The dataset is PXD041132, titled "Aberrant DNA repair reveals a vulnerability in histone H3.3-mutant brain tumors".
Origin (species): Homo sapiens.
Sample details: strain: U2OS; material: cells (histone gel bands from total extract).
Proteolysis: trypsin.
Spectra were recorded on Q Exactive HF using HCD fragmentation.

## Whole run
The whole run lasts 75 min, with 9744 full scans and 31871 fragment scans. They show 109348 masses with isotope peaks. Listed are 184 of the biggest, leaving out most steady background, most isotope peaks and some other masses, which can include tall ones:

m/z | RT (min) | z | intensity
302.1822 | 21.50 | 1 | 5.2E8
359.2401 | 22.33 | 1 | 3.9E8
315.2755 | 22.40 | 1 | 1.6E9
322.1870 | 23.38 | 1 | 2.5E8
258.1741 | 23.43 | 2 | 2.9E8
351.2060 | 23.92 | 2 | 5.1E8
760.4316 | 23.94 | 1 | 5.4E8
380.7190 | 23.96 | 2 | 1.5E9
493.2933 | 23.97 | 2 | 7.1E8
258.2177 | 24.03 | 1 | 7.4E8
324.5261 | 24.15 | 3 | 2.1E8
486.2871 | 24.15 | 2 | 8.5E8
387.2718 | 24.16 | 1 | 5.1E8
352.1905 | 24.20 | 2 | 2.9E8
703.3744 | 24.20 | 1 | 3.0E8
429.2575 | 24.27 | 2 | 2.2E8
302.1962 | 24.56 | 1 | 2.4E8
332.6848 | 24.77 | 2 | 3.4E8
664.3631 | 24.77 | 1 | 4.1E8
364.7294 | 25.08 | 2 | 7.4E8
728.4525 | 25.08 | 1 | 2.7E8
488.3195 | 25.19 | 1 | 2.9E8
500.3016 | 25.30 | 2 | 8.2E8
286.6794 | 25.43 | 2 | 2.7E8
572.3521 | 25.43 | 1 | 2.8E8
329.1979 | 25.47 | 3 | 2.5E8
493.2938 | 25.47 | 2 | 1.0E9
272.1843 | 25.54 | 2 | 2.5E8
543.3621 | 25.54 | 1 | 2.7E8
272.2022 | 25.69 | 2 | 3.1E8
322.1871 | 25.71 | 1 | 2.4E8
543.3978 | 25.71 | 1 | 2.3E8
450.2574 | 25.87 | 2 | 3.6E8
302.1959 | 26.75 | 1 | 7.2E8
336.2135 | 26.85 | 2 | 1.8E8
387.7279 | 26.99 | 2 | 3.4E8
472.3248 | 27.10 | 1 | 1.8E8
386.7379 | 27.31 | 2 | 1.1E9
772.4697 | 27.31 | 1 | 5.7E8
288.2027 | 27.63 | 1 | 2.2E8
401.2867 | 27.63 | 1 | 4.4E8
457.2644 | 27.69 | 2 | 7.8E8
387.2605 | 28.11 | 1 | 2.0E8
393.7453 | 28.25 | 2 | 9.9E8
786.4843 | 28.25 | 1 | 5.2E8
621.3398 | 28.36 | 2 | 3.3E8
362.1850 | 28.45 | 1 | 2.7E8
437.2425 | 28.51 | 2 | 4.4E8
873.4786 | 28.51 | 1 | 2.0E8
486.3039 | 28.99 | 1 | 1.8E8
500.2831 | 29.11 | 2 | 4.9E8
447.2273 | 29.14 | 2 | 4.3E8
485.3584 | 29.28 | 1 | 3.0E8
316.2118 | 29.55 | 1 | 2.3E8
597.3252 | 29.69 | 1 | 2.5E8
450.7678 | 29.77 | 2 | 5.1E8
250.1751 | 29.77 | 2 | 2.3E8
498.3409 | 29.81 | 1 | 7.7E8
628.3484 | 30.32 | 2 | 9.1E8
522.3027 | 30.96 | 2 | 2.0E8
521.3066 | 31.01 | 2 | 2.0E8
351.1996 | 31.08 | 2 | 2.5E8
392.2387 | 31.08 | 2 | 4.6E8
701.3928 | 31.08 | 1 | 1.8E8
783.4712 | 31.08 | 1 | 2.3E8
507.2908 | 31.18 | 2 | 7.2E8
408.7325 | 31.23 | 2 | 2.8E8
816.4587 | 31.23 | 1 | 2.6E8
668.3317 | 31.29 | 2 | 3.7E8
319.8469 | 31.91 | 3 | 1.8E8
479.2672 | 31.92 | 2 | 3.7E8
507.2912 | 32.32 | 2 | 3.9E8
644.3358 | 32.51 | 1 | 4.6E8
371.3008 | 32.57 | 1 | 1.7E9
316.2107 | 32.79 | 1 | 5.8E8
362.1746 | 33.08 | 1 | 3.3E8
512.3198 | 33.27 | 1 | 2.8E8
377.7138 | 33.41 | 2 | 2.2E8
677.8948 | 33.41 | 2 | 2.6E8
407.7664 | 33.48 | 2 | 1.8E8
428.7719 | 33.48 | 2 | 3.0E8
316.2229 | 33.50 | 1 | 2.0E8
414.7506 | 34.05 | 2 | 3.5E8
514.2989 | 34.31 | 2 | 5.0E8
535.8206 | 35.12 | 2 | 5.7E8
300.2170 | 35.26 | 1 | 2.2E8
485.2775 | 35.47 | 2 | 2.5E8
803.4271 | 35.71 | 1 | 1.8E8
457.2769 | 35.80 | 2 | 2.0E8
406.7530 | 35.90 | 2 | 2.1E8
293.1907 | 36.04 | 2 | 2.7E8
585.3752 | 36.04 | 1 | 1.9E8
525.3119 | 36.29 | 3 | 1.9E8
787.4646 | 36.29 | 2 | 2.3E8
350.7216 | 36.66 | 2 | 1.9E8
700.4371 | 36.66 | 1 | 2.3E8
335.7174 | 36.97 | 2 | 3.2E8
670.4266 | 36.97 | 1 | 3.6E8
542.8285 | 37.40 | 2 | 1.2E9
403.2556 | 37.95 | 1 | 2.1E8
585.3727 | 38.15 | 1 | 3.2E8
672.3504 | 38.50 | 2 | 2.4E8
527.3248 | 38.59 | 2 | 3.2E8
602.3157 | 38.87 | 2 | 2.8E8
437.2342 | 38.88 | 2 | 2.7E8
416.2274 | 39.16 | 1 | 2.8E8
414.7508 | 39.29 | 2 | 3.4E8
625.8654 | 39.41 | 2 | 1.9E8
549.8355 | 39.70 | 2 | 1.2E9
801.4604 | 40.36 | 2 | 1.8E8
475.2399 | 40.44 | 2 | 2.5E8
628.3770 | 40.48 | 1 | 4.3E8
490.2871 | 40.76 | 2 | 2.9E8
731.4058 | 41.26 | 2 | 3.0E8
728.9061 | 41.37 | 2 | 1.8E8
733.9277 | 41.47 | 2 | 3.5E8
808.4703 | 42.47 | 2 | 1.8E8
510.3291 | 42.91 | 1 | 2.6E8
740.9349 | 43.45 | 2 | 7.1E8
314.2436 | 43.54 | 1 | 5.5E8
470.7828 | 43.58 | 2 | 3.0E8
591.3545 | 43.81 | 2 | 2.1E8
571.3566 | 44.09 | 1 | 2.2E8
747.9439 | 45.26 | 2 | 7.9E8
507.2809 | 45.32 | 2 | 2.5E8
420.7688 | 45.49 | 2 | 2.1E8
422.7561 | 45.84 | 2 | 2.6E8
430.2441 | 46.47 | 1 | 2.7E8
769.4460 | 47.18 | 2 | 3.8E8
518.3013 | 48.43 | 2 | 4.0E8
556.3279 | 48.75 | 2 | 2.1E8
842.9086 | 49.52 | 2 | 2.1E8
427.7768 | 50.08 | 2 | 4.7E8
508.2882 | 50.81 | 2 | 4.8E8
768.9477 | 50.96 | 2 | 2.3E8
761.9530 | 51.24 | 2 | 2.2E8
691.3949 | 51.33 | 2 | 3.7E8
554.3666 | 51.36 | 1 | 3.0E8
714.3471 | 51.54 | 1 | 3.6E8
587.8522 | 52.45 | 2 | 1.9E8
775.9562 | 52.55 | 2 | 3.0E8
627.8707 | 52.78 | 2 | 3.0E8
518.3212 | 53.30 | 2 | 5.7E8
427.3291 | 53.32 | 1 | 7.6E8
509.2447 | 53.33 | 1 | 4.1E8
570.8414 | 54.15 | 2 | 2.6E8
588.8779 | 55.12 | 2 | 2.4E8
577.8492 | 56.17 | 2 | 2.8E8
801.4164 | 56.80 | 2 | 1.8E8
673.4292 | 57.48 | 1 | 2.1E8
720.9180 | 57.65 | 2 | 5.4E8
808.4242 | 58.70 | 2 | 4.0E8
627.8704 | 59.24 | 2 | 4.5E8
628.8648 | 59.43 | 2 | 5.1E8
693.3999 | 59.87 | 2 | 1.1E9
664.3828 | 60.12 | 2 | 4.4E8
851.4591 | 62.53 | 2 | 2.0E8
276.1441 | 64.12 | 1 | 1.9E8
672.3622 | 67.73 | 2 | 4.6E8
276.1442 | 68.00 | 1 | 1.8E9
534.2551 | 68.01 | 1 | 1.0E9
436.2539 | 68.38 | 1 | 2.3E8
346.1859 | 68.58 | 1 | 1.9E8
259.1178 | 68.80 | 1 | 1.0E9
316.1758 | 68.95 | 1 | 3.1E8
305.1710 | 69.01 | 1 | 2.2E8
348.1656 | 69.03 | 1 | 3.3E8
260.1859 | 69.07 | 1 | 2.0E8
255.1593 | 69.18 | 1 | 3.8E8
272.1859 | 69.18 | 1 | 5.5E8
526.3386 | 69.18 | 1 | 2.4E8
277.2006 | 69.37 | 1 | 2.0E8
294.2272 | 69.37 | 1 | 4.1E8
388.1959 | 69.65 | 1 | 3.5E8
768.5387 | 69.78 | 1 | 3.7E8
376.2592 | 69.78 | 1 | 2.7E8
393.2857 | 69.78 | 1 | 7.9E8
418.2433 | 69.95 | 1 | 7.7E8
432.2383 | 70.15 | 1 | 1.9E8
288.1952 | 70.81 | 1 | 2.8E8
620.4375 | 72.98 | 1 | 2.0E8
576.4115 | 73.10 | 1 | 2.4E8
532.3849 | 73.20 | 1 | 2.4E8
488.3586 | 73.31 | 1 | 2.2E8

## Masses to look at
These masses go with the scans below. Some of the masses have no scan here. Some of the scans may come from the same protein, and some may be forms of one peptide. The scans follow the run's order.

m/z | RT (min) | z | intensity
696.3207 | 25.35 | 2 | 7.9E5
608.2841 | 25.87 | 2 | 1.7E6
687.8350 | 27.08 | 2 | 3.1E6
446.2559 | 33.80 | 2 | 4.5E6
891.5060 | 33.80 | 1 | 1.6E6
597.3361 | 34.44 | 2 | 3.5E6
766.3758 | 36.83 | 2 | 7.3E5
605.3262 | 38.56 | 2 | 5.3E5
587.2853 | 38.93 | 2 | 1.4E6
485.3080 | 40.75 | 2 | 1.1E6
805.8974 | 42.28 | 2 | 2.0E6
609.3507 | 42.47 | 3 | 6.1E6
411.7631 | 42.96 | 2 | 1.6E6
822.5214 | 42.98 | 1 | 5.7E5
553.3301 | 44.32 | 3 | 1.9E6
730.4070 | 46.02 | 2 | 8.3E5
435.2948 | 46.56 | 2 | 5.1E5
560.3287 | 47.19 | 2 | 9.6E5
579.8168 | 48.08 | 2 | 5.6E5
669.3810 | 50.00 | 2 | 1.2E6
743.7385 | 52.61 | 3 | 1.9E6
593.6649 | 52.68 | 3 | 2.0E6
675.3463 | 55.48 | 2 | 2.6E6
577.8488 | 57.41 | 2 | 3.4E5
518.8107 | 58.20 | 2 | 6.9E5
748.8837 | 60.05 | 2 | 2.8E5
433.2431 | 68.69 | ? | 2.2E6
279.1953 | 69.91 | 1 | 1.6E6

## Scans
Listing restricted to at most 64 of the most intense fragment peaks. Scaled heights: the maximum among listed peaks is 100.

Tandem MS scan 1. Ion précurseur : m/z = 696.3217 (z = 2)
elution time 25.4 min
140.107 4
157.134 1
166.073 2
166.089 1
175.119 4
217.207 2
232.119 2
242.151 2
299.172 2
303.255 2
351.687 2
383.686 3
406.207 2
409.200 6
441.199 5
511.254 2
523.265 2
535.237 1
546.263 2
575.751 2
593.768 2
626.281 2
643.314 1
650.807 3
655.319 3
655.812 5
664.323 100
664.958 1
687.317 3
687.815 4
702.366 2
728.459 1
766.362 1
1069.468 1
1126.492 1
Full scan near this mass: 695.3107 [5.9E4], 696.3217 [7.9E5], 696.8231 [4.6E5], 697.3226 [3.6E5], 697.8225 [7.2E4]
What it could be: {"K[Propionyl]GGPDDRGM[Oxidation]GSSR": "80%", "[Propionyl]-KGGPDDRGM[Oxidation]GSSR": "10%"}
These differ only in where the modification sits.
Ions assigned, taking the likeliest candidate:
y1+ 175.119
y4+ 406.207
y7+ 766.362
y7++ 383.686
y8++ 441.199
y11++ 575.751
b2+ 242.151
b3+ 299.172
b5+ 511.254
b6+ 626.281
y5-H2O+ 535.237
y6-CH4SO+ 546.263
y7-CH4SO+ 702.366
y7-CH4SO++ 351.687
y8-CH4SO++ 409.200
a1+ 157.134
precursor-CH4SO++ 664.323
precursor-H2O++ 687.317
precursor-NH3++ 687.815

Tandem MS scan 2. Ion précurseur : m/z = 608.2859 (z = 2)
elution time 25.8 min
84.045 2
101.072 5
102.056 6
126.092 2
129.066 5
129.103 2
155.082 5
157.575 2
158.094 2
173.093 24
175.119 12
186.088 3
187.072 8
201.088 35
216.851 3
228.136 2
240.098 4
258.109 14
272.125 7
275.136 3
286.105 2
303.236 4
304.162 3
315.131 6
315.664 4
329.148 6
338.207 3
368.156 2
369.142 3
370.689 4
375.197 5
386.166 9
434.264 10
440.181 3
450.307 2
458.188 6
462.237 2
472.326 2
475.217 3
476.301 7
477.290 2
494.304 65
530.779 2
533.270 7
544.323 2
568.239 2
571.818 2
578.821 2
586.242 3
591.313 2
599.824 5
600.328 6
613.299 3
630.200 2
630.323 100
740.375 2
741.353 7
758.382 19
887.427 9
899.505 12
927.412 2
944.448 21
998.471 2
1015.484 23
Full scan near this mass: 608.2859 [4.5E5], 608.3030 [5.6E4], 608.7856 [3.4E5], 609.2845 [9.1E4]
What it could be: {"AEAGEQPGTAER": "99%"}
Ions assigned:
y1+ 175.119
y2+ 304.162
y3+ 375.197
y5+ 533.270
y6+ 630.323
y6++ 315.664
y7+ 758.382
y8+ 887.427
y9+ 944.448
y10+ 1015.484
b2+ 201.088
b3+ 272.125
b4+ 329.148
b5+ 458.188
b6+ 586.242
y1-NH3+ 158.094
y6-NH3+ 613.299
y7-H2O+ 740.375
y7-NH3+ 741.353
y7-H2O++ 370.689
y9-NH3+ 927.412
b5-H2O+ 440.181
b6-H2O+ 568.239
a2+ 173.093
int AG 129.066
int PG 155.082
int GE 187.072
int EQ-H2O 240.098
int EQ 258.109
int GEQ 315.131
int AGEQ 386.166
imm(E-H2O) 84.045
imm(Q) 101.072
imm(E) 102.056

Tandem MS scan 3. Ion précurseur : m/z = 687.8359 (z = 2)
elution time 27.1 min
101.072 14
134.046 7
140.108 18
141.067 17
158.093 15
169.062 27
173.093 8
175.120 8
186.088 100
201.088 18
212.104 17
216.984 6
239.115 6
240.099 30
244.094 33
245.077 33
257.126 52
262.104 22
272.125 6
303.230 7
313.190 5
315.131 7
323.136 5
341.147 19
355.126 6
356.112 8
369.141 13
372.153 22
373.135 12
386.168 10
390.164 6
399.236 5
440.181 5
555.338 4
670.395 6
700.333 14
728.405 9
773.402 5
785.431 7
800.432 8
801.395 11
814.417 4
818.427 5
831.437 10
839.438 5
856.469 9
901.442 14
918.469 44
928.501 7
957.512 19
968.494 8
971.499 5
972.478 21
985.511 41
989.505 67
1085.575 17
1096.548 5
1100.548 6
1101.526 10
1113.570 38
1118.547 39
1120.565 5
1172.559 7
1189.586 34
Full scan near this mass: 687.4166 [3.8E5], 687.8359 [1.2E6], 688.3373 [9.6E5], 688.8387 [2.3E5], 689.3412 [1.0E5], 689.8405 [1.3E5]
What it could be: {"ANAEASRTK[Propionyl]QQD": "90%"}
Ions assigned:
y1+ 134.046
y2+ 262.104
y3+ 390.164
y6+ 831.437
y7+ 918.469
y8+ 989.505
y9+ 1118.547
y10+ 1189.586
b2+ 186.088
b3+ 257.126
b4+ 386.168
b8+ 801.395
b9+ 985.511
b10+ 1113.570
y2-H2O+ 244.094
y2-NH3+ 245.077
y3-H2O+ 372.153
y3-NH3+ 373.135
y7-NH3+ 901.442
y8-H2O+ 971.499
y8-NH3+ 972.478
y9-H2O+ 1100.548
y9-NH3+ 1101.526
y10-NH3+ 1172.559
b2-NH3+ 169.062
b3-H2O+ 239.115
b3-NH3+ 240.099
b4-NH3+ 369.141
b5-NH3+ 440.181
b10-NH3+ 1096.548
a2+ 158.093
a9+ 957.512
a10+ 1085.575
int AE-CO 173.093
int AE 201.088
int AEA 272.125
int K[Propionyl]Q 313.190
int NAE 315.131
imm(Q) 101.072

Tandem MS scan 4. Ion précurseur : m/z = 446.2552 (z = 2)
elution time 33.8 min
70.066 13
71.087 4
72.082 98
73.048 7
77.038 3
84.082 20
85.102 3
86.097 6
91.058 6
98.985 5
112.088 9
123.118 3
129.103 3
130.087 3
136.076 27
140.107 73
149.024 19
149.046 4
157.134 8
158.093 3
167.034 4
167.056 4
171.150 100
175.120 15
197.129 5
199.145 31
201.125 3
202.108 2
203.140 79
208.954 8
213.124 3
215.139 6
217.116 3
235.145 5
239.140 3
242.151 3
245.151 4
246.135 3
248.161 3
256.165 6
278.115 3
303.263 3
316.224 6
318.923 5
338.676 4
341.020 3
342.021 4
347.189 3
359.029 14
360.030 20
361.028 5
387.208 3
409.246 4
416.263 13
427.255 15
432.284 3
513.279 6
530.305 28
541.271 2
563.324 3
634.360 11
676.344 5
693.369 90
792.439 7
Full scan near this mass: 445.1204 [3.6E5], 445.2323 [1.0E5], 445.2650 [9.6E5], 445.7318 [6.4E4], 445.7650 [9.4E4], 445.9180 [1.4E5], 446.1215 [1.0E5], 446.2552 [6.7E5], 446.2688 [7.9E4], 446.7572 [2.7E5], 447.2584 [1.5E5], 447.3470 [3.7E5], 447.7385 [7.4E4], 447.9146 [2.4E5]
What it could be: {"VVYNGK[Propionyl]R": "90%"}
Ions assigned:
y1+ 175.120
y3+ 416.263
y4+ 530.305
y5+ 693.369
y5++ 347.189
y6+ 792.439
b2+ 199.145
y1-NH3+ 158.093
y4-NH3+ 513.279
y5-NH3+ 676.344
y5-NH3++ 338.676
a2+ 171.150
int GK[Propionyl] 242.151
int YN 278.115
imm(V) 72.082
imm(R-NH3) 112.088
imm(Y) 136.076

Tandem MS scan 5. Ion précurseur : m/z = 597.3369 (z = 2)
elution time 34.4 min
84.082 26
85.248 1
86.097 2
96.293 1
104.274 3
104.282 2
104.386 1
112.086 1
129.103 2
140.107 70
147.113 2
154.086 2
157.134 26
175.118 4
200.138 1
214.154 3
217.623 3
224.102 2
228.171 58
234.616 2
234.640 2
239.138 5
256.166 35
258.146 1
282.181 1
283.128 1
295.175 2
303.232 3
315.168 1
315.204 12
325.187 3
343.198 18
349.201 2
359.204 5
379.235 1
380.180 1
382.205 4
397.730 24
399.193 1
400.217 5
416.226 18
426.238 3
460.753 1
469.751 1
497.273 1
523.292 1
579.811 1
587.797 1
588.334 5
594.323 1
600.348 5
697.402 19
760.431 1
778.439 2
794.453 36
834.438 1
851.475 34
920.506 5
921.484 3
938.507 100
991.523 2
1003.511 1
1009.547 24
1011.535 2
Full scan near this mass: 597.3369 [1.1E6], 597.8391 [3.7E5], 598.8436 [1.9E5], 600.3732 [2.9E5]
What it could be: {"K[Propionyl]ASGPPK[Propionyl]GPSR": "85%"}
Ions assigned:
y1+ 175.118
y3+ 359.204
y4+ 416.226
y5+ 600.348
y6+ 697.402
y6++ 349.201
y7+ 794.453
y7++ 397.730
y8+ 851.475
y8++ 426.238
y9+ 938.507
y10+ 1009.547
b2+ 256.166
b3+ 343.198
b4+ 400.217
b5+ 497.273
b6+ 594.323
y9-NH3+ 921.484
y9-H2O++ 460.753
b2-NH3+ 239.138
b3-H2O+ 325.187
b4-H2O+ 382.205
b7-H2O+ 760.431
a1+ 157.134
a2+ 228.171
a3+ 315.204
precursor-H2O++ 588.334
int PK[Propionyl] 282.181
int PPK[Propionyl] 379.235
int PK[Propionyl]GPS 523.292
imm(R-NH3) 112.086

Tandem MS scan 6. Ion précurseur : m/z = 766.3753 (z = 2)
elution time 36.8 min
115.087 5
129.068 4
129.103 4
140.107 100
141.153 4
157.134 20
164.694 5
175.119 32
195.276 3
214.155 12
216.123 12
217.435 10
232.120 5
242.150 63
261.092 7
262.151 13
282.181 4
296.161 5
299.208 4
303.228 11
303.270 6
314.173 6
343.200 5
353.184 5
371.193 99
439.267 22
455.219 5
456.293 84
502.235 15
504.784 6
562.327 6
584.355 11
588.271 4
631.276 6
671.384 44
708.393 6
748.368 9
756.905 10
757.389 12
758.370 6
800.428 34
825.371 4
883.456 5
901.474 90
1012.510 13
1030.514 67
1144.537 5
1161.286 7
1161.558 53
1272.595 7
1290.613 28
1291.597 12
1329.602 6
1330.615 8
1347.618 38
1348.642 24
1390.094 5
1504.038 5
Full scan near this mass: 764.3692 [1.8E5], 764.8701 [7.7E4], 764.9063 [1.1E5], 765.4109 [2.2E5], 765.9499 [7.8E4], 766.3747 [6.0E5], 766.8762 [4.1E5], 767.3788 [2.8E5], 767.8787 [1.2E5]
What it could be: {"K[Propionyl]GEMETESQPK[Propionyl]R": "80%", "[Propionyl]-KGEMETESQPK[Propionyl]R": "5%"}
These differ only in where the modification sits.
Ions assigned, taking the likeliest candidate:
y1+ 175.119
y3+ 456.293
y4+ 584.355
y5+ 671.384
y6+ 800.428
y7+ 901.474
y8+ 1030.514
y9+ 1161.558
y10+ 1290.613
y11+ 1347.618
b2+ 242.150
b3+ 371.193
b4+ 502.235
b5+ 631.276
y3-NH3+ 439.267
y7-H2O+ 883.456
y8-H2O+ 1012.510
y9-NH3+ 1144.537
y10-H2O+ 1272.595
y11-H2O+ 1329.602
b3-H2O+ 353.184
a1+ 157.134
a2+ 214.155
a3+ 343.200
int EM 261.092
int PK[Propionyl] 282.181
y11-H2O+ isotope 1330.615

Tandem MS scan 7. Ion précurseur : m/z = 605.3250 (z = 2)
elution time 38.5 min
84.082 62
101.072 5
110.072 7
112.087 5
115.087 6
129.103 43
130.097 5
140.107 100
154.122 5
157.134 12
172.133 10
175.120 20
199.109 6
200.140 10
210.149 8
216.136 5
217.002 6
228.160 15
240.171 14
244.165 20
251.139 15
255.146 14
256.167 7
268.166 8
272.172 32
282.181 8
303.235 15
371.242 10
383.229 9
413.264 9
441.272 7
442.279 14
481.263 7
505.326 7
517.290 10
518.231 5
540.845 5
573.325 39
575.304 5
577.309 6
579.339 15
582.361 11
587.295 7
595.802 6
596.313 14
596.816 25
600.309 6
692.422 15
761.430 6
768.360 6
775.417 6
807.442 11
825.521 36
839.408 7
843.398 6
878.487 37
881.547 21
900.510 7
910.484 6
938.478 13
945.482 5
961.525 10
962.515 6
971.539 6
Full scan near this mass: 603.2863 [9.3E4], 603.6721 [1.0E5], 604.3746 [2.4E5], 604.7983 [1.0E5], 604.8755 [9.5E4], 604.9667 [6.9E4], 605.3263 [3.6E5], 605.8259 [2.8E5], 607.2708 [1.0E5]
What it could be: {"K[Propionyl]M[Oxidation]ADLHAVPR": "85%"}
Ions assigned:
y1+ 175.120
y2+ 272.172
y3+ 371.242
y4+ 442.279
y5+ 579.339
y6+ 692.422
y7+ 807.442
y8+ 878.487
b4+ 518.231
b7+ 839.408
b8+ 938.478
y2-NH3+ 255.146
y9-CH4SO+ 961.525
b2-CH4SO+ 268.166
b7-CH4SO+ 775.417
b9-CH4SO+ 971.539
a1+ 157.134
a8+ 910.484
precursor-CH4SO++ 573.325
precursor-NH3++ 596.816
imm(H) 110.072
imm(R-NH3) 112.087

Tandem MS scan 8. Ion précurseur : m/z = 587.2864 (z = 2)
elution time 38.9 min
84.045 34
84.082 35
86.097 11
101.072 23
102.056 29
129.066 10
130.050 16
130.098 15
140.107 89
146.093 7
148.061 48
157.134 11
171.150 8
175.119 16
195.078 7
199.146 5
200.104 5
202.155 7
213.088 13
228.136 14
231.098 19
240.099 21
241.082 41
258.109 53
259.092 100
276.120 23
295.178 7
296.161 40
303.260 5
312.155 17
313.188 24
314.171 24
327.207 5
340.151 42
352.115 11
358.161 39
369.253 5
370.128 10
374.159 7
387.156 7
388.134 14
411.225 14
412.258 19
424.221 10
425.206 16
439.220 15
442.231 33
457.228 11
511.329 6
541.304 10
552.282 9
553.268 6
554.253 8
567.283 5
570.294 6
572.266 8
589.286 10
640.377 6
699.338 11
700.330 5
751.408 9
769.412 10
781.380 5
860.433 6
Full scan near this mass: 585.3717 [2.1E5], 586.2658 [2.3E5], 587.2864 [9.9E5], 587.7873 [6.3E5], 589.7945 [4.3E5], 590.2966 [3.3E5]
What it could be: {"EEVVQK[Propionyl]EQE": "90%"}
Ions assigned:
y1+ 148.061
y2+ 276.120
y4+ 589.286
b2+ 259.092
b3+ 358.161
b4+ 457.228
b6+ 769.412
y1-H2O+ 130.050
y2-H2O+ 258.109
y3-H2O+ 387.156
y3-NH3+ 388.134
y5-H2O+ 699.338
b2-H2O+ 241.082
b3-H2O+ 340.151
b4-H2O+ 439.220
b5-H2O+ 567.283
b6-H2O+ 751.408
a1+ 102.056
a2+ 231.098
int VV-CO 171.150
int VV 199.146
int VQ 228.136
int K[Propionyl]E-H2O 296.161
int QK[Propionyl] 313.188
int K[Propionyl]E 314.171
int VQK[Propionyl] 412.258
int QK[Propionyl]E-H2O 424.221
int QK[Propionyl]E 442.231
int VVQK[Propionyl] 511.329
imm(E-H2O) 84.045
imm(Q) 101.072

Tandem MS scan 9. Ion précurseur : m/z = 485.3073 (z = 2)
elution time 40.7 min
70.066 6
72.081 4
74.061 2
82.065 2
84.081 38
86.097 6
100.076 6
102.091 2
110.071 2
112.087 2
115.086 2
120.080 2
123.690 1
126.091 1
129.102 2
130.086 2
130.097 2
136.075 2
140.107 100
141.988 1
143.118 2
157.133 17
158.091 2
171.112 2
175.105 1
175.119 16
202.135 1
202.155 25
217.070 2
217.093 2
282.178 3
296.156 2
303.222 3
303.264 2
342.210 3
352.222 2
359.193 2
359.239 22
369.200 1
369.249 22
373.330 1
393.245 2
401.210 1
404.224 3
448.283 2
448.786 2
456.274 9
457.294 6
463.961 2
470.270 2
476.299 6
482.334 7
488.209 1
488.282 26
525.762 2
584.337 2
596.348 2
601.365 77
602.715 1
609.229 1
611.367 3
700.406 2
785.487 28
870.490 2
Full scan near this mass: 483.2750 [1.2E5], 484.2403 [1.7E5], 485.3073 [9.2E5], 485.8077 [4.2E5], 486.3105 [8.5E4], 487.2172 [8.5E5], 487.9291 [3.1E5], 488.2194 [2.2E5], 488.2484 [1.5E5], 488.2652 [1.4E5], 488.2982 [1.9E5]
What it could be: {"K[Propionyl]K[Propionyl]LEALR": "90%"}
Ions assigned:
y1+ 175.119
y3+ 359.239
y4+ 488.282
y5+ 601.365
y6+ 785.487
y6++ 393.245
b2+ 369.249
b3+ 482.334
y1-NH3+ 158.091
y3-NH3+ 342.210
y4-H2O+ 470.270
y5-NH3+ 584.337
b2-NH3+ 352.222
a1+ 157.133
precursor-H2O++ 476.299
imm(L/I) 86.097
imm(R-NH3) 112.087

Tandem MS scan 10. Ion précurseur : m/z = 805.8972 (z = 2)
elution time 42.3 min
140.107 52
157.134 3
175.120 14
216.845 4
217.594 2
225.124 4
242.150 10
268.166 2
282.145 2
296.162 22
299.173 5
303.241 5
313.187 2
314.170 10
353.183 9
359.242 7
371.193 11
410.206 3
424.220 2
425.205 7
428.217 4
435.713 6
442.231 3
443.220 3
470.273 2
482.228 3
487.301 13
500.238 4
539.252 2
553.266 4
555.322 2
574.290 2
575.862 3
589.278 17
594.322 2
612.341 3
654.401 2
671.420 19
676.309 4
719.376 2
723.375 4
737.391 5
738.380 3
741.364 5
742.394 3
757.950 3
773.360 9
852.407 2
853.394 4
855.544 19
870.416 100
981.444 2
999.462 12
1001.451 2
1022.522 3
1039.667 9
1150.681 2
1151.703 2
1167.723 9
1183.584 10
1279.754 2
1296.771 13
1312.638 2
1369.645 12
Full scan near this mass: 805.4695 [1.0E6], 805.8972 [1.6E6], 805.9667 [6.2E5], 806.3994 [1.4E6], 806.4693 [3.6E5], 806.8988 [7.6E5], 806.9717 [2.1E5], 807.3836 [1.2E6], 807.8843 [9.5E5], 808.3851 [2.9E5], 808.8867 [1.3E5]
What it could be: {"GK[Propionyl]GEK[Propionyl]EPPSPGMER": "85%"}
Ions assigned:
y1+ 175.120
y5+ 589.278
y6+ 676.309
y7+ 773.360
y8+ 870.416
y8++ 435.713
y9+ 999.462
y9++ 500.238
y10+ 1183.584
y11+ 1312.638
y12+ 1369.645
b2+ 242.150
b3+ 299.173
b4+ 428.217
b5+ 612.341
b9+ 1022.522
y8-H2O+ 852.407
y8-NH3+ 853.394
y9-H2O+ 981.444
b2-NH3+ 225.124
b3-NH3+ 282.145
b4-H2O+ 410.206
b5-H2O+ 594.322
b6-H2O+ 723.375
int EK[Propionyl]-H2O 296.162
int EK[Propionyl] 314.170
int K[Propionyl]GE-H2O 353.183
int K[Propionyl]GE 371.193

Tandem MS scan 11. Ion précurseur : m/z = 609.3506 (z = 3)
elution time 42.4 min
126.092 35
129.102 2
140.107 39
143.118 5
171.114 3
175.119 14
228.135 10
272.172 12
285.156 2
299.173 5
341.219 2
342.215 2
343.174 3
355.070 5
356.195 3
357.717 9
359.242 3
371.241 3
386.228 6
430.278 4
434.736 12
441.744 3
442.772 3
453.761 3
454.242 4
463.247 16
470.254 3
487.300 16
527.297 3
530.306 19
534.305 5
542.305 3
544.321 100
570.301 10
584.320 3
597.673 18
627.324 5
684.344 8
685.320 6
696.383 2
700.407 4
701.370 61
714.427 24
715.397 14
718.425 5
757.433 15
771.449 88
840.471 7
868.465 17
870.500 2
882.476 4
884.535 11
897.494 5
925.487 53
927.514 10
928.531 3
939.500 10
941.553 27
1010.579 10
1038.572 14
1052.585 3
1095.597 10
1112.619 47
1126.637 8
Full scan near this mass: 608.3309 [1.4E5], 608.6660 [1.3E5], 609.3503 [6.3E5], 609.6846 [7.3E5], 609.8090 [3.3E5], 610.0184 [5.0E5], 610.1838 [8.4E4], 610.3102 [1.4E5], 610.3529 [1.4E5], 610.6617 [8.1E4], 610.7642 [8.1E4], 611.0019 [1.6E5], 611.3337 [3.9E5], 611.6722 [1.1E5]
What it could be: unassigned

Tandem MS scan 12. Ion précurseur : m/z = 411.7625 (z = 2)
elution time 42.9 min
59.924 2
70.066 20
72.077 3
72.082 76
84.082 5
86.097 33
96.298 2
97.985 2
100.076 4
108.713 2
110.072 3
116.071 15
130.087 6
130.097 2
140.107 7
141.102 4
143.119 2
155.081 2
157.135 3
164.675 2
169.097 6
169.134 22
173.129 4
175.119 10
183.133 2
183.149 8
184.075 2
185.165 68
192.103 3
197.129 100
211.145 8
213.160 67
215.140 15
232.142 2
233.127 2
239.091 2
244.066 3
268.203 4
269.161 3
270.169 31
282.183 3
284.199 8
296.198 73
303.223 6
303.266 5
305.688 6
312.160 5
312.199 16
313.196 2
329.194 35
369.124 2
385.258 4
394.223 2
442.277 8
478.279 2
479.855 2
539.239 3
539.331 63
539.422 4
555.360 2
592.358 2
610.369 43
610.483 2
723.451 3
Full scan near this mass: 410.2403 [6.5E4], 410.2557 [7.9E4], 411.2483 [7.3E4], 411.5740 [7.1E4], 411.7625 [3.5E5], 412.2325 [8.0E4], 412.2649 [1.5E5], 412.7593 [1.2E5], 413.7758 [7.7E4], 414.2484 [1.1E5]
What it could be: {"VLAPLPGR": "99%"}
Ions assigned:
y1+ 175.119
y2+ 232.142
y3+ 329.194
y4+ 442.277
y5+ 539.331
y5++ 270.169
y6+ 610.369
y6++ 305.688
y7+ 723.451
b2+ 213.160
b3+ 284.199
a2+ 185.165
int AP-CO 141.102
int PG 155.081
int AP 169.097
int PL-CO 183.149
int PL 211.145
int LAP 282.183
imm(P) 70.066
imm(V) 72.082
imm(L/I) 86.097

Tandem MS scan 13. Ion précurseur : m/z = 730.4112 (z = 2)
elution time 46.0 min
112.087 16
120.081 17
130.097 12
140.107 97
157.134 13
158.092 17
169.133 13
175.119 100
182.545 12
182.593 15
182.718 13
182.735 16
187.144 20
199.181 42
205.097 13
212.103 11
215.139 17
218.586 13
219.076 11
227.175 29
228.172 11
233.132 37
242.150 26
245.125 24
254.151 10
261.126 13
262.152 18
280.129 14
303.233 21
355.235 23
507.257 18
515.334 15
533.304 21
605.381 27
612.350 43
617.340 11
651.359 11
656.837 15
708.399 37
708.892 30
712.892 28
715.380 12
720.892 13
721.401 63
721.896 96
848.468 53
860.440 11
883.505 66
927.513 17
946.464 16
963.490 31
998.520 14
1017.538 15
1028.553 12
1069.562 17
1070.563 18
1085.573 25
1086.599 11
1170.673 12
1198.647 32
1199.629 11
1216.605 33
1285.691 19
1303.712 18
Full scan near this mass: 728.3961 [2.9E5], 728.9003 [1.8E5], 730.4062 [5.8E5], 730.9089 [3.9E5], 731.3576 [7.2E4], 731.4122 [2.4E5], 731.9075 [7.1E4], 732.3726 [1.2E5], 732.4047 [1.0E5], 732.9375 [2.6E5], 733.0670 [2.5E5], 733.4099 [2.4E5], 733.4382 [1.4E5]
What it could be: {"LLNRDMK[Propionyl]TGLSR": "90%"}
Ions assigned:
y1+ 175.119
y2+ 262.152
y5+ 533.304
y7+ 848.468
y8+ 963.490
b2+ 227.175
b5+ 612.350
b7+ 927.513
b8+ 1028.553
b9+ 1085.573
b10+ 1198.647
b11+ 1285.691
y1-NH3+ 158.092
y2-NH3+ 245.125
y8-NH3+ 946.464
y10-NH3+ 1216.605
a2+ 199.181
a10+ 1170.673
precursor-H2O++ 721.401
precursor-NH3++ 721.896
imm(R-NH3) 112.087

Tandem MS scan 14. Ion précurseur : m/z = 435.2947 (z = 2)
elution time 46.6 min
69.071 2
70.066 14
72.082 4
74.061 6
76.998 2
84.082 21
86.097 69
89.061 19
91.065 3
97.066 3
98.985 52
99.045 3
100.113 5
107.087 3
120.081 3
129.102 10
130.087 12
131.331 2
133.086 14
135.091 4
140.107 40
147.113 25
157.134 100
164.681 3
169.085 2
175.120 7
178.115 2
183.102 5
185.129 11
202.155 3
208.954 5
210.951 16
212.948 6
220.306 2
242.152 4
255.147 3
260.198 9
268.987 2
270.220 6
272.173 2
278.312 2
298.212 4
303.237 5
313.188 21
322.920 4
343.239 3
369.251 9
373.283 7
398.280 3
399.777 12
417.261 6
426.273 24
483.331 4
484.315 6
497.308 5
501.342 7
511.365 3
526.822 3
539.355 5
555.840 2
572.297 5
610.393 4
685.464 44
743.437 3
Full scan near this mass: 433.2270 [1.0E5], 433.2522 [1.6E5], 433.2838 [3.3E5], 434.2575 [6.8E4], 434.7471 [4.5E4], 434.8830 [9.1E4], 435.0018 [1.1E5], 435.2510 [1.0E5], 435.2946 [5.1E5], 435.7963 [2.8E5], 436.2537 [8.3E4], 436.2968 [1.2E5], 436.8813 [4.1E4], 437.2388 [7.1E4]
What it could be: {"K[Propionyl]GAK[Propionyl]IIK": "80%", "[Propionyl]-KGAK[Propionyl]IIK": "10%"}
These differ only in where the modification sits.
Ions assigned, taking the likeliest candidate:
y1+ 147.113
y2+ 260.198
y3+ 373.283
y6+ 685.464
y6++ 343.239
b2+ 242.152
b3+ 313.188
b4+ 497.308
b5+ 610.393
y1-H2O+ 129.102
y1-NH3+ 130.087
a1+ 157.134
int K[Propionyl]I-CO 270.220
int K[Propionyl]I 298.212
int AK[Propionyl]I 369.251
int GAK[Propionyl]I 426.273
imm(K-NH3) 84.082
imm(L/I) 86.097

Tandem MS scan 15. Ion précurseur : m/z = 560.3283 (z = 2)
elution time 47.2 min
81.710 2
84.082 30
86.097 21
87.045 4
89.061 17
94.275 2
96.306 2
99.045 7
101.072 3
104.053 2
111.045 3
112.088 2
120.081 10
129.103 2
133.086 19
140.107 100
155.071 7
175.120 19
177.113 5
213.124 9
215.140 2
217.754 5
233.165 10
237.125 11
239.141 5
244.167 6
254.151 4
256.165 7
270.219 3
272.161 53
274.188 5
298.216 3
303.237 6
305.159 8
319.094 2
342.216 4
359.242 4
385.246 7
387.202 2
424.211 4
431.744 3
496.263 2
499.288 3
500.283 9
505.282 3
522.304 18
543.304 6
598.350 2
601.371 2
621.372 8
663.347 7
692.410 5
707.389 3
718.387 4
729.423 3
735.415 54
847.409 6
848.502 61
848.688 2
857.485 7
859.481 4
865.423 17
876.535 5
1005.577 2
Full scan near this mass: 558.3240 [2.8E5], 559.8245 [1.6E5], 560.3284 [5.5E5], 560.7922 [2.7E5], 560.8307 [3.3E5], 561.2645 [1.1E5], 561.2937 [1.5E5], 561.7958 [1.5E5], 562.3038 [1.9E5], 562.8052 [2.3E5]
What it could be: {"SK[Propionyl]INVYK[Propionyl]R": "90%"}
Ions assigned:
y1+ 175.120
y2+ 359.242
y3+ 522.304
y4+ 621.372
y5+ 735.415
y6+ 848.502
b2+ 272.161
b3+ 385.246
b4+ 499.288
b5+ 598.350
y2-NH3+ 342.216
y3-NH3+ 505.282
y5-NH3+ 718.387
b2-H2O+ 254.151
a2+ 244.167
imm(L/I) 86.097
imm(R-NH3) 112.088

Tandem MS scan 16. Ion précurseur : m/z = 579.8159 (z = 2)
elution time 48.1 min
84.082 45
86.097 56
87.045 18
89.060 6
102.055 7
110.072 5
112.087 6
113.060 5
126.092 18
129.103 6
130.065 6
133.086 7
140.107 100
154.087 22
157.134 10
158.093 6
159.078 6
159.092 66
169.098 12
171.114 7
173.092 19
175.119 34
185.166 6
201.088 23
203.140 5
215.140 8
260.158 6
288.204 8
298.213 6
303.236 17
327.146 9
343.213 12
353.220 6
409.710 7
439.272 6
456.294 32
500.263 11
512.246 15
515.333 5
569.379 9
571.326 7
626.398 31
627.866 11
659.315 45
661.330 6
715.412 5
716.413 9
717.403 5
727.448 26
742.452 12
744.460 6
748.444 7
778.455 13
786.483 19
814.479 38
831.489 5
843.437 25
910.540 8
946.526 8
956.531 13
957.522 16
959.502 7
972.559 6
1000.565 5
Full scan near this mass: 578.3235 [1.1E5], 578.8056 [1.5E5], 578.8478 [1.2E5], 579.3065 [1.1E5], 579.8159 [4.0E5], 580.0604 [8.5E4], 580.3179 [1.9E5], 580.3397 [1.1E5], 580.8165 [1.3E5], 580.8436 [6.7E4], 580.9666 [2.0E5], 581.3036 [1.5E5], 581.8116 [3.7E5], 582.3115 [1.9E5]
What it could be: {"GTWSTGLPK[Propionyl]R": "90%"}
Ions assigned:
y1+ 175.119
y3+ 456.294
y4+ 569.379
y5+ 626.398
y6+ 727.448
y7+ 814.479
y8+ 1000.565
b2+ 159.078
y1-NH3+ 158.093
y3-NH3+ 439.272
b3-H2O+ 327.146
imm(L/I) 86.097
imm(R-NH3) 112.087
imm(W) 159.092

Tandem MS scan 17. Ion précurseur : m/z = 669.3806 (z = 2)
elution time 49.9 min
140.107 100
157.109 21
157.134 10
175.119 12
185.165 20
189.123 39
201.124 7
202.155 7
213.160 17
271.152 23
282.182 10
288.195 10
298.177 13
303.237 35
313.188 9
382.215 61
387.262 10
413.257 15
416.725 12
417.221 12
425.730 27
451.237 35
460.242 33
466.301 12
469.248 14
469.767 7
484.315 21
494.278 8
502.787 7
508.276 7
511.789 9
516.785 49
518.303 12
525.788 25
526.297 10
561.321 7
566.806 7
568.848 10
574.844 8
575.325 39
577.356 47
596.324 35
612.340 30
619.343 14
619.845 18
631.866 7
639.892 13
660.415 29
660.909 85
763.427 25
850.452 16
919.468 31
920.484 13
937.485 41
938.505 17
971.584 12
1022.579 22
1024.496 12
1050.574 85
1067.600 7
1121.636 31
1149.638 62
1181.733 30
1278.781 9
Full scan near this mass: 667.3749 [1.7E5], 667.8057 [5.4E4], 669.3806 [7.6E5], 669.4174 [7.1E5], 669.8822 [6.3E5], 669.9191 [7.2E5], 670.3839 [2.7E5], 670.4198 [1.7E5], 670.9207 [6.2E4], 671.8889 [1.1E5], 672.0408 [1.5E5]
What it could be: {"RNPPGGK[Propionyl]SSLVLG": "80%"}
Ions assigned:
y2+ 189.123
y3+ 288.195
y11+ 1067.600
b2+ 271.152
b7+ 763.427
b7++ 382.215
b8+ 850.452
b8++ 425.730
b9+ 937.485
b9++ 469.248
b10+ 1050.574
b10++ 525.788
b11+ 1149.638
b11++ 575.325
b12++ 631.866
b8-H2O++ 416.725
b8-NH3++ 417.221
b9-H2O+ 919.468
b9-H2O++ 460.242
b10-H2O++ 516.785
b11-NH3++ 566.806
a10+ 1022.579
int LV-CO 185.165
int SL 201.124
int LV 213.160

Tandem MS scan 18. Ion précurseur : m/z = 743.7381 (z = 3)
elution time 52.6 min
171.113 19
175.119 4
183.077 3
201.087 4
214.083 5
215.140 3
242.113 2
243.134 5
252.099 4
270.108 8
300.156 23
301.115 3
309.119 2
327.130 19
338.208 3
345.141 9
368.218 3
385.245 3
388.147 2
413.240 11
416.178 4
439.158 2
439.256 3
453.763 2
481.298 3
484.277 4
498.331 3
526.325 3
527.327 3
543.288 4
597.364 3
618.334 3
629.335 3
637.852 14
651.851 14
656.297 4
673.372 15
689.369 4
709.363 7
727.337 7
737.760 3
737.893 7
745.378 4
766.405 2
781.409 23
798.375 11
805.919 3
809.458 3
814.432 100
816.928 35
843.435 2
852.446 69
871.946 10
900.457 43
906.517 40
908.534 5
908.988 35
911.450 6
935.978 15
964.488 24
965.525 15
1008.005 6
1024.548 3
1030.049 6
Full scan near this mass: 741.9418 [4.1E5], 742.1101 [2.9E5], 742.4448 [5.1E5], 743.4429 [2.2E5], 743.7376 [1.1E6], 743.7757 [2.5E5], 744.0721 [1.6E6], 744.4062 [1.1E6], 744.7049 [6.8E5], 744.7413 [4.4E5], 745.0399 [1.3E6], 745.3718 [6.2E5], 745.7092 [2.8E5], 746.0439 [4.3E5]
What it could be: {"GLELLAASEAPRDPPGQAK[Propionyl]PR": "65%"}
Ions assigned:
y1+ 175.119
y4+ 527.327
y7+ 809.458
y8+ 906.517
y8++ 453.763
y11++ 637.852
y12++ 673.372
y13++ 737.893
y14++ 781.409
y15++ 816.928
y16++ 852.446
y17++ 908.988
y18++ 965.525
y19++ 1030.049
b2+ 171.113
b3+ 300.156
b4+ 413.240
b5+ 526.325
b6+ 597.364
y11-NH3++ 629.335
b17-NH3++ 843.435
a4+ 385.245
a5+ 498.331
int EA-H2O 183.077
int EA 201.087
int LE-CO 215.140
int LE 243.134

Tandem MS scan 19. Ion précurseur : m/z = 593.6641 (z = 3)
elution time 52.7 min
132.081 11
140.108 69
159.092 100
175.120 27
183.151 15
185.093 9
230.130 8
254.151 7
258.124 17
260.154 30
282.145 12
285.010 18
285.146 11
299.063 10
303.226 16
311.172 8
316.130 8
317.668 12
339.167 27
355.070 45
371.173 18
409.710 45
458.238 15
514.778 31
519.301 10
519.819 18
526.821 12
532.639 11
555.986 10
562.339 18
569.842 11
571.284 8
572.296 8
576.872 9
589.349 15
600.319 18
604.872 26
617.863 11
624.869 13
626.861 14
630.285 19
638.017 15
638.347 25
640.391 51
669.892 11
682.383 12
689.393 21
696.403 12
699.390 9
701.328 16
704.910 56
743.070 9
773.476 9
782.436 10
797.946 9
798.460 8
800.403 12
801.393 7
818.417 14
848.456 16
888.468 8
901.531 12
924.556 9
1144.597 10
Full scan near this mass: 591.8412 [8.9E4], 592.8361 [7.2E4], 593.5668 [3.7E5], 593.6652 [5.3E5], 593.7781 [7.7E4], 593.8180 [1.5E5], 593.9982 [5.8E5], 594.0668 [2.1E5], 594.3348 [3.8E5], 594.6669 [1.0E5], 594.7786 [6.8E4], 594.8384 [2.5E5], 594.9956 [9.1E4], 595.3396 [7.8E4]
What it could be: no peptide assigned

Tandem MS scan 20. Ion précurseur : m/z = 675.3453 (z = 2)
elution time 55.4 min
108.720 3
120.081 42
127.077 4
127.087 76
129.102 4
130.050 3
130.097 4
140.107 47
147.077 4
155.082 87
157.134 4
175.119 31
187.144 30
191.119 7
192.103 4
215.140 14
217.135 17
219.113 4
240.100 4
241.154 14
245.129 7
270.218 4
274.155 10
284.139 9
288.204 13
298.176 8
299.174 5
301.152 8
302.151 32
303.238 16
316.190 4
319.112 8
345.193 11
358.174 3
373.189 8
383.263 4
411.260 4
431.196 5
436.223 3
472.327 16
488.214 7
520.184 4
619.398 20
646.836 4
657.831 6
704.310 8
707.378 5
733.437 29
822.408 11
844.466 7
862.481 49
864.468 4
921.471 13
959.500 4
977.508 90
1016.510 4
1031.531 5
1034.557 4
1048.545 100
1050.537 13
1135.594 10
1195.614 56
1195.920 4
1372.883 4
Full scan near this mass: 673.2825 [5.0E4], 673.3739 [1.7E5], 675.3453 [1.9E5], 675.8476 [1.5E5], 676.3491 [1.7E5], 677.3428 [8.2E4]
What it could be: {"GPFADENFK[Propionyl]LR": "90%"}
Ions assigned:
y1+ 175.119
y2+ 288.204
y3+ 472.327
y4+ 619.398
y5+ 733.437
y6+ 862.481
y7+ 977.508
y8+ 1048.545
y9+ 1195.614
y10++ 646.836
b2+ 155.082
b3+ 302.151
b4+ 373.189
b5+ 488.214
y6-H2O+ 844.466
y7-H2O+ 959.500
b3-H2O+ 284.139
a2+ 127.087
a3+ 274.155
a4+ 345.193
int FA-CO 191.119
int PF-CO 217.135
int FA 219.113
int PF 245.129
int PFAD 431.196
imm(F) 120.081

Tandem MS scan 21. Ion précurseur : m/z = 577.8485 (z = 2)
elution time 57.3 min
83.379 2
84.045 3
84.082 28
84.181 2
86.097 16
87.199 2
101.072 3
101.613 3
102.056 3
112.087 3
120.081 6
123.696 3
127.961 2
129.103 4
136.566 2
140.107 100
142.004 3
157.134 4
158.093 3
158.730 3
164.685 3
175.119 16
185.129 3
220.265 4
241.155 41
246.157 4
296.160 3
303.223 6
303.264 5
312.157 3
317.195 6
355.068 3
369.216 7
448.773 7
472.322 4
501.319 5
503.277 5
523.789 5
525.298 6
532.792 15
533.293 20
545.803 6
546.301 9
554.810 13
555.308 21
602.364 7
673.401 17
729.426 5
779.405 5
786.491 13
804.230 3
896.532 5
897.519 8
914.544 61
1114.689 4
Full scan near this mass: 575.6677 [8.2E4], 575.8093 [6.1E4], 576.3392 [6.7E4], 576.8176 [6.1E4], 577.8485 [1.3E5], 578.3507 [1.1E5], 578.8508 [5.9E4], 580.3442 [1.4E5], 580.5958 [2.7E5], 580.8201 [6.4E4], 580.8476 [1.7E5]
What it could be: unassigned

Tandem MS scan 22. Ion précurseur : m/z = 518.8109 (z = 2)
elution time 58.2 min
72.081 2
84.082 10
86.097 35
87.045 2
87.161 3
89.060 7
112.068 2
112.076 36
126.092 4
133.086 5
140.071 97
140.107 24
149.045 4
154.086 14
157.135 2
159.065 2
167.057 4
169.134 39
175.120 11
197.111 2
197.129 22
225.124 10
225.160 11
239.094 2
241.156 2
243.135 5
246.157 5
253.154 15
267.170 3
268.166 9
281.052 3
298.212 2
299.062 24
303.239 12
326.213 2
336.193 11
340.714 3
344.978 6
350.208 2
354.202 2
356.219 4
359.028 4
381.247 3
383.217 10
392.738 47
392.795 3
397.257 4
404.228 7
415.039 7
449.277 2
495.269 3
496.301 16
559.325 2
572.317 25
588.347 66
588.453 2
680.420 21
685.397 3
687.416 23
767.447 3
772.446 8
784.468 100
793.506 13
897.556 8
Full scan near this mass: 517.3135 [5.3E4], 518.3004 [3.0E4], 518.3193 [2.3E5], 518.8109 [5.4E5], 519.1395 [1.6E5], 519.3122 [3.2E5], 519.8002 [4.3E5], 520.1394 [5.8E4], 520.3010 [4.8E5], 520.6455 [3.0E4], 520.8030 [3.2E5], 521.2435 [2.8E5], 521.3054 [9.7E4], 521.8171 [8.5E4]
What it could be: {"[Acetyl]-PLPVALQTR": "99%"}
Ions assigned:
y1+ 175.120
y3+ 404.228
y5+ 588.347
y6+ 687.416
y7+ 784.468
y7++ 392.738
y8+ 897.556
b1+ 140.071
b2+ 253.154
b3+ 350.208
b4+ 449.277
y7-NH3+ 767.447
a1+ 112.076
a2+ 225.160
int PV-CO 169.134
int PV 197.129
int PVA 268.166
imm(V) 72.081
imm(L/I) 86.097

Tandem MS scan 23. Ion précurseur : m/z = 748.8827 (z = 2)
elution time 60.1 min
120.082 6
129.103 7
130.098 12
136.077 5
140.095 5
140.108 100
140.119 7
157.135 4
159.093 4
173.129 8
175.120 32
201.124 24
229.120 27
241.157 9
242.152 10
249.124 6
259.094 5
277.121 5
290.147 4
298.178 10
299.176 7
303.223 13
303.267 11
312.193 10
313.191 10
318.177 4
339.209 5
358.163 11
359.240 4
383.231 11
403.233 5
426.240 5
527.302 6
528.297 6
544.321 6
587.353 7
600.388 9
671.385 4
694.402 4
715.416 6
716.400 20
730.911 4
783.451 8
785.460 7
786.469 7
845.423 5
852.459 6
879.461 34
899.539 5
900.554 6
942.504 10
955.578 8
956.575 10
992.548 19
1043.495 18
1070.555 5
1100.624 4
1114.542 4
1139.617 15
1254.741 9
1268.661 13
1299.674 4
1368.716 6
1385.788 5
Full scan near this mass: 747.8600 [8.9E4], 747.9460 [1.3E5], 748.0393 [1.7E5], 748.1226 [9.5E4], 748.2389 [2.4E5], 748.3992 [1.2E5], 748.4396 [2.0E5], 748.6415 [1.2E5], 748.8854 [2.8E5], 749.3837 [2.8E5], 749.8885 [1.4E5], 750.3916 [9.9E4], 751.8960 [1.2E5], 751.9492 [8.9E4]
What it could be: {"VEEFLYEK[Propionyl]LDR": "90%"}
Ions assigned:
y1+ 175.120
y2+ 290.147
y3+ 403.233
y4+ 587.353
y5+ 716.400
y6+ 879.461
y7+ 992.548
y8+ 1139.617
y9+ 1268.661
b2+ 229.120
b3+ 358.163
a2+ 201.124
imm(F) 120.082
imm(Y) 136.077

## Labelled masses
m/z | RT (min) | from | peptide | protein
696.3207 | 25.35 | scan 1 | K[Propionyl]GGPDDRGM[Oxidation]GSSR (site uncertain) | EIF4H
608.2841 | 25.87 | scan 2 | AEAGEQPGTAER | RRP1
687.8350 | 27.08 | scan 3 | ANAEASRTK[Propionyl]QQD | PQBP1
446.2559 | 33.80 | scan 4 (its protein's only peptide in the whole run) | VVYNGK[Propionyl]R | MCRIP1 (rests on one peptide)
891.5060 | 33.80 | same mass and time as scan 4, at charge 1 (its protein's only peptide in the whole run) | VVYNGK[Propionyl]R | MCRIP1 (rests on one peptide)
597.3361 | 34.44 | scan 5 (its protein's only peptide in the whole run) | K[Propionyl]ASGPPK[Propionyl]GPSR | CRIP2 (rests on one peptide)
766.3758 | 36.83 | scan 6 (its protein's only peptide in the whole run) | K[Propionyl]GEMETESQPK[Propionyl]R (site uncertain) | PABIR2 (rests on one peptide)
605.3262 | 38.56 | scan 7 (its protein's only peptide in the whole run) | K[Propionyl]M[Oxidation]ADLHAVPR | DPYSL3 (rests on one peptide)
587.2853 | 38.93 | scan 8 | EEVVQK[Propionyl]EQE | EIF4H
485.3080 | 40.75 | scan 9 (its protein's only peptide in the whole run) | K[Propionyl]K[Propionyl]LEALR | SAMD9L (rests on one peptide)
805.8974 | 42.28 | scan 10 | GK[Propionyl]GEK[Propionyl]EPPSPGMER | RRP1
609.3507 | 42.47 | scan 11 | unlabelled | -
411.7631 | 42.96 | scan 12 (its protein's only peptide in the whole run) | VLAPLPGR | RPIA (rests on one peptide)
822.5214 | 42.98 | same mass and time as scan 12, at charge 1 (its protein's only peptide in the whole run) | VLAPLPGR | RPIA (rests on one peptide)
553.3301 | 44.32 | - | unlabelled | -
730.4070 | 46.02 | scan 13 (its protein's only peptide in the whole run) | LLNRDMK[Propionyl]TGLSR | MIEF1 (rests on one peptide)
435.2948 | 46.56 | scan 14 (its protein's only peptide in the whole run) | K[Propionyl]GAK[Propionyl]IIK (site uncertain) | MRPL22 (rests on one peptide)
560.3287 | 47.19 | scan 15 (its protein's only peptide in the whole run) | SK[Propionyl]INVYK[Propionyl]R | NOP16 (rests on one peptide)
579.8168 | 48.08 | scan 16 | GTWSTGLPK[Propionyl]R | PQBP1
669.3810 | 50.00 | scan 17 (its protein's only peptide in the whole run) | RNPPGGK[Propionyl]SSLVLG (uncertain) | JPT1, if the peptide is right (rests on one peptide)
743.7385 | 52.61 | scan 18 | GLELLAASEAPRDPPGQAK[Propionyl]PR (uncertain) | RPS19BP1, if the peptide is right
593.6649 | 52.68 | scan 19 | unlabelled | -
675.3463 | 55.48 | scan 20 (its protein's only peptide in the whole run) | GPFADENFK[Propionyl]LR | PPIH (rests on one peptide)
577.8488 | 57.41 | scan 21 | unlabelled | -
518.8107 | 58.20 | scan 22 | [Acetyl]-PLPVALQTR | PQBP1
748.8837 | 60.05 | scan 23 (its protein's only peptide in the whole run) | VEEFLYEK[Propionyl]LDR | SH3GLB2 (rests on one peptide)
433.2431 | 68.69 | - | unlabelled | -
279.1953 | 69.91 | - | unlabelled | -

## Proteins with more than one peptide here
- Scans 1 and 8: 2 peptides of Eukaryotic translation initiation factor 4H (EIF4H, Q15056). These scans cover residues 130-142 and 240-248 of its 248 residues.
- Scans 2 and 10: 2 peptides of Ribosomal RNA processing protein 1 homolog A (RRP1, P56182). These scans cover residues 375-388 and 404-415 of its 461 residues.
- Scans 3, 16 and 22: 3 peptides of Polyglutamine-binding protein 1 (PQBP1, O60828). These scans cover residues 2-10, 215-224 and 254-265 of its 265 residues.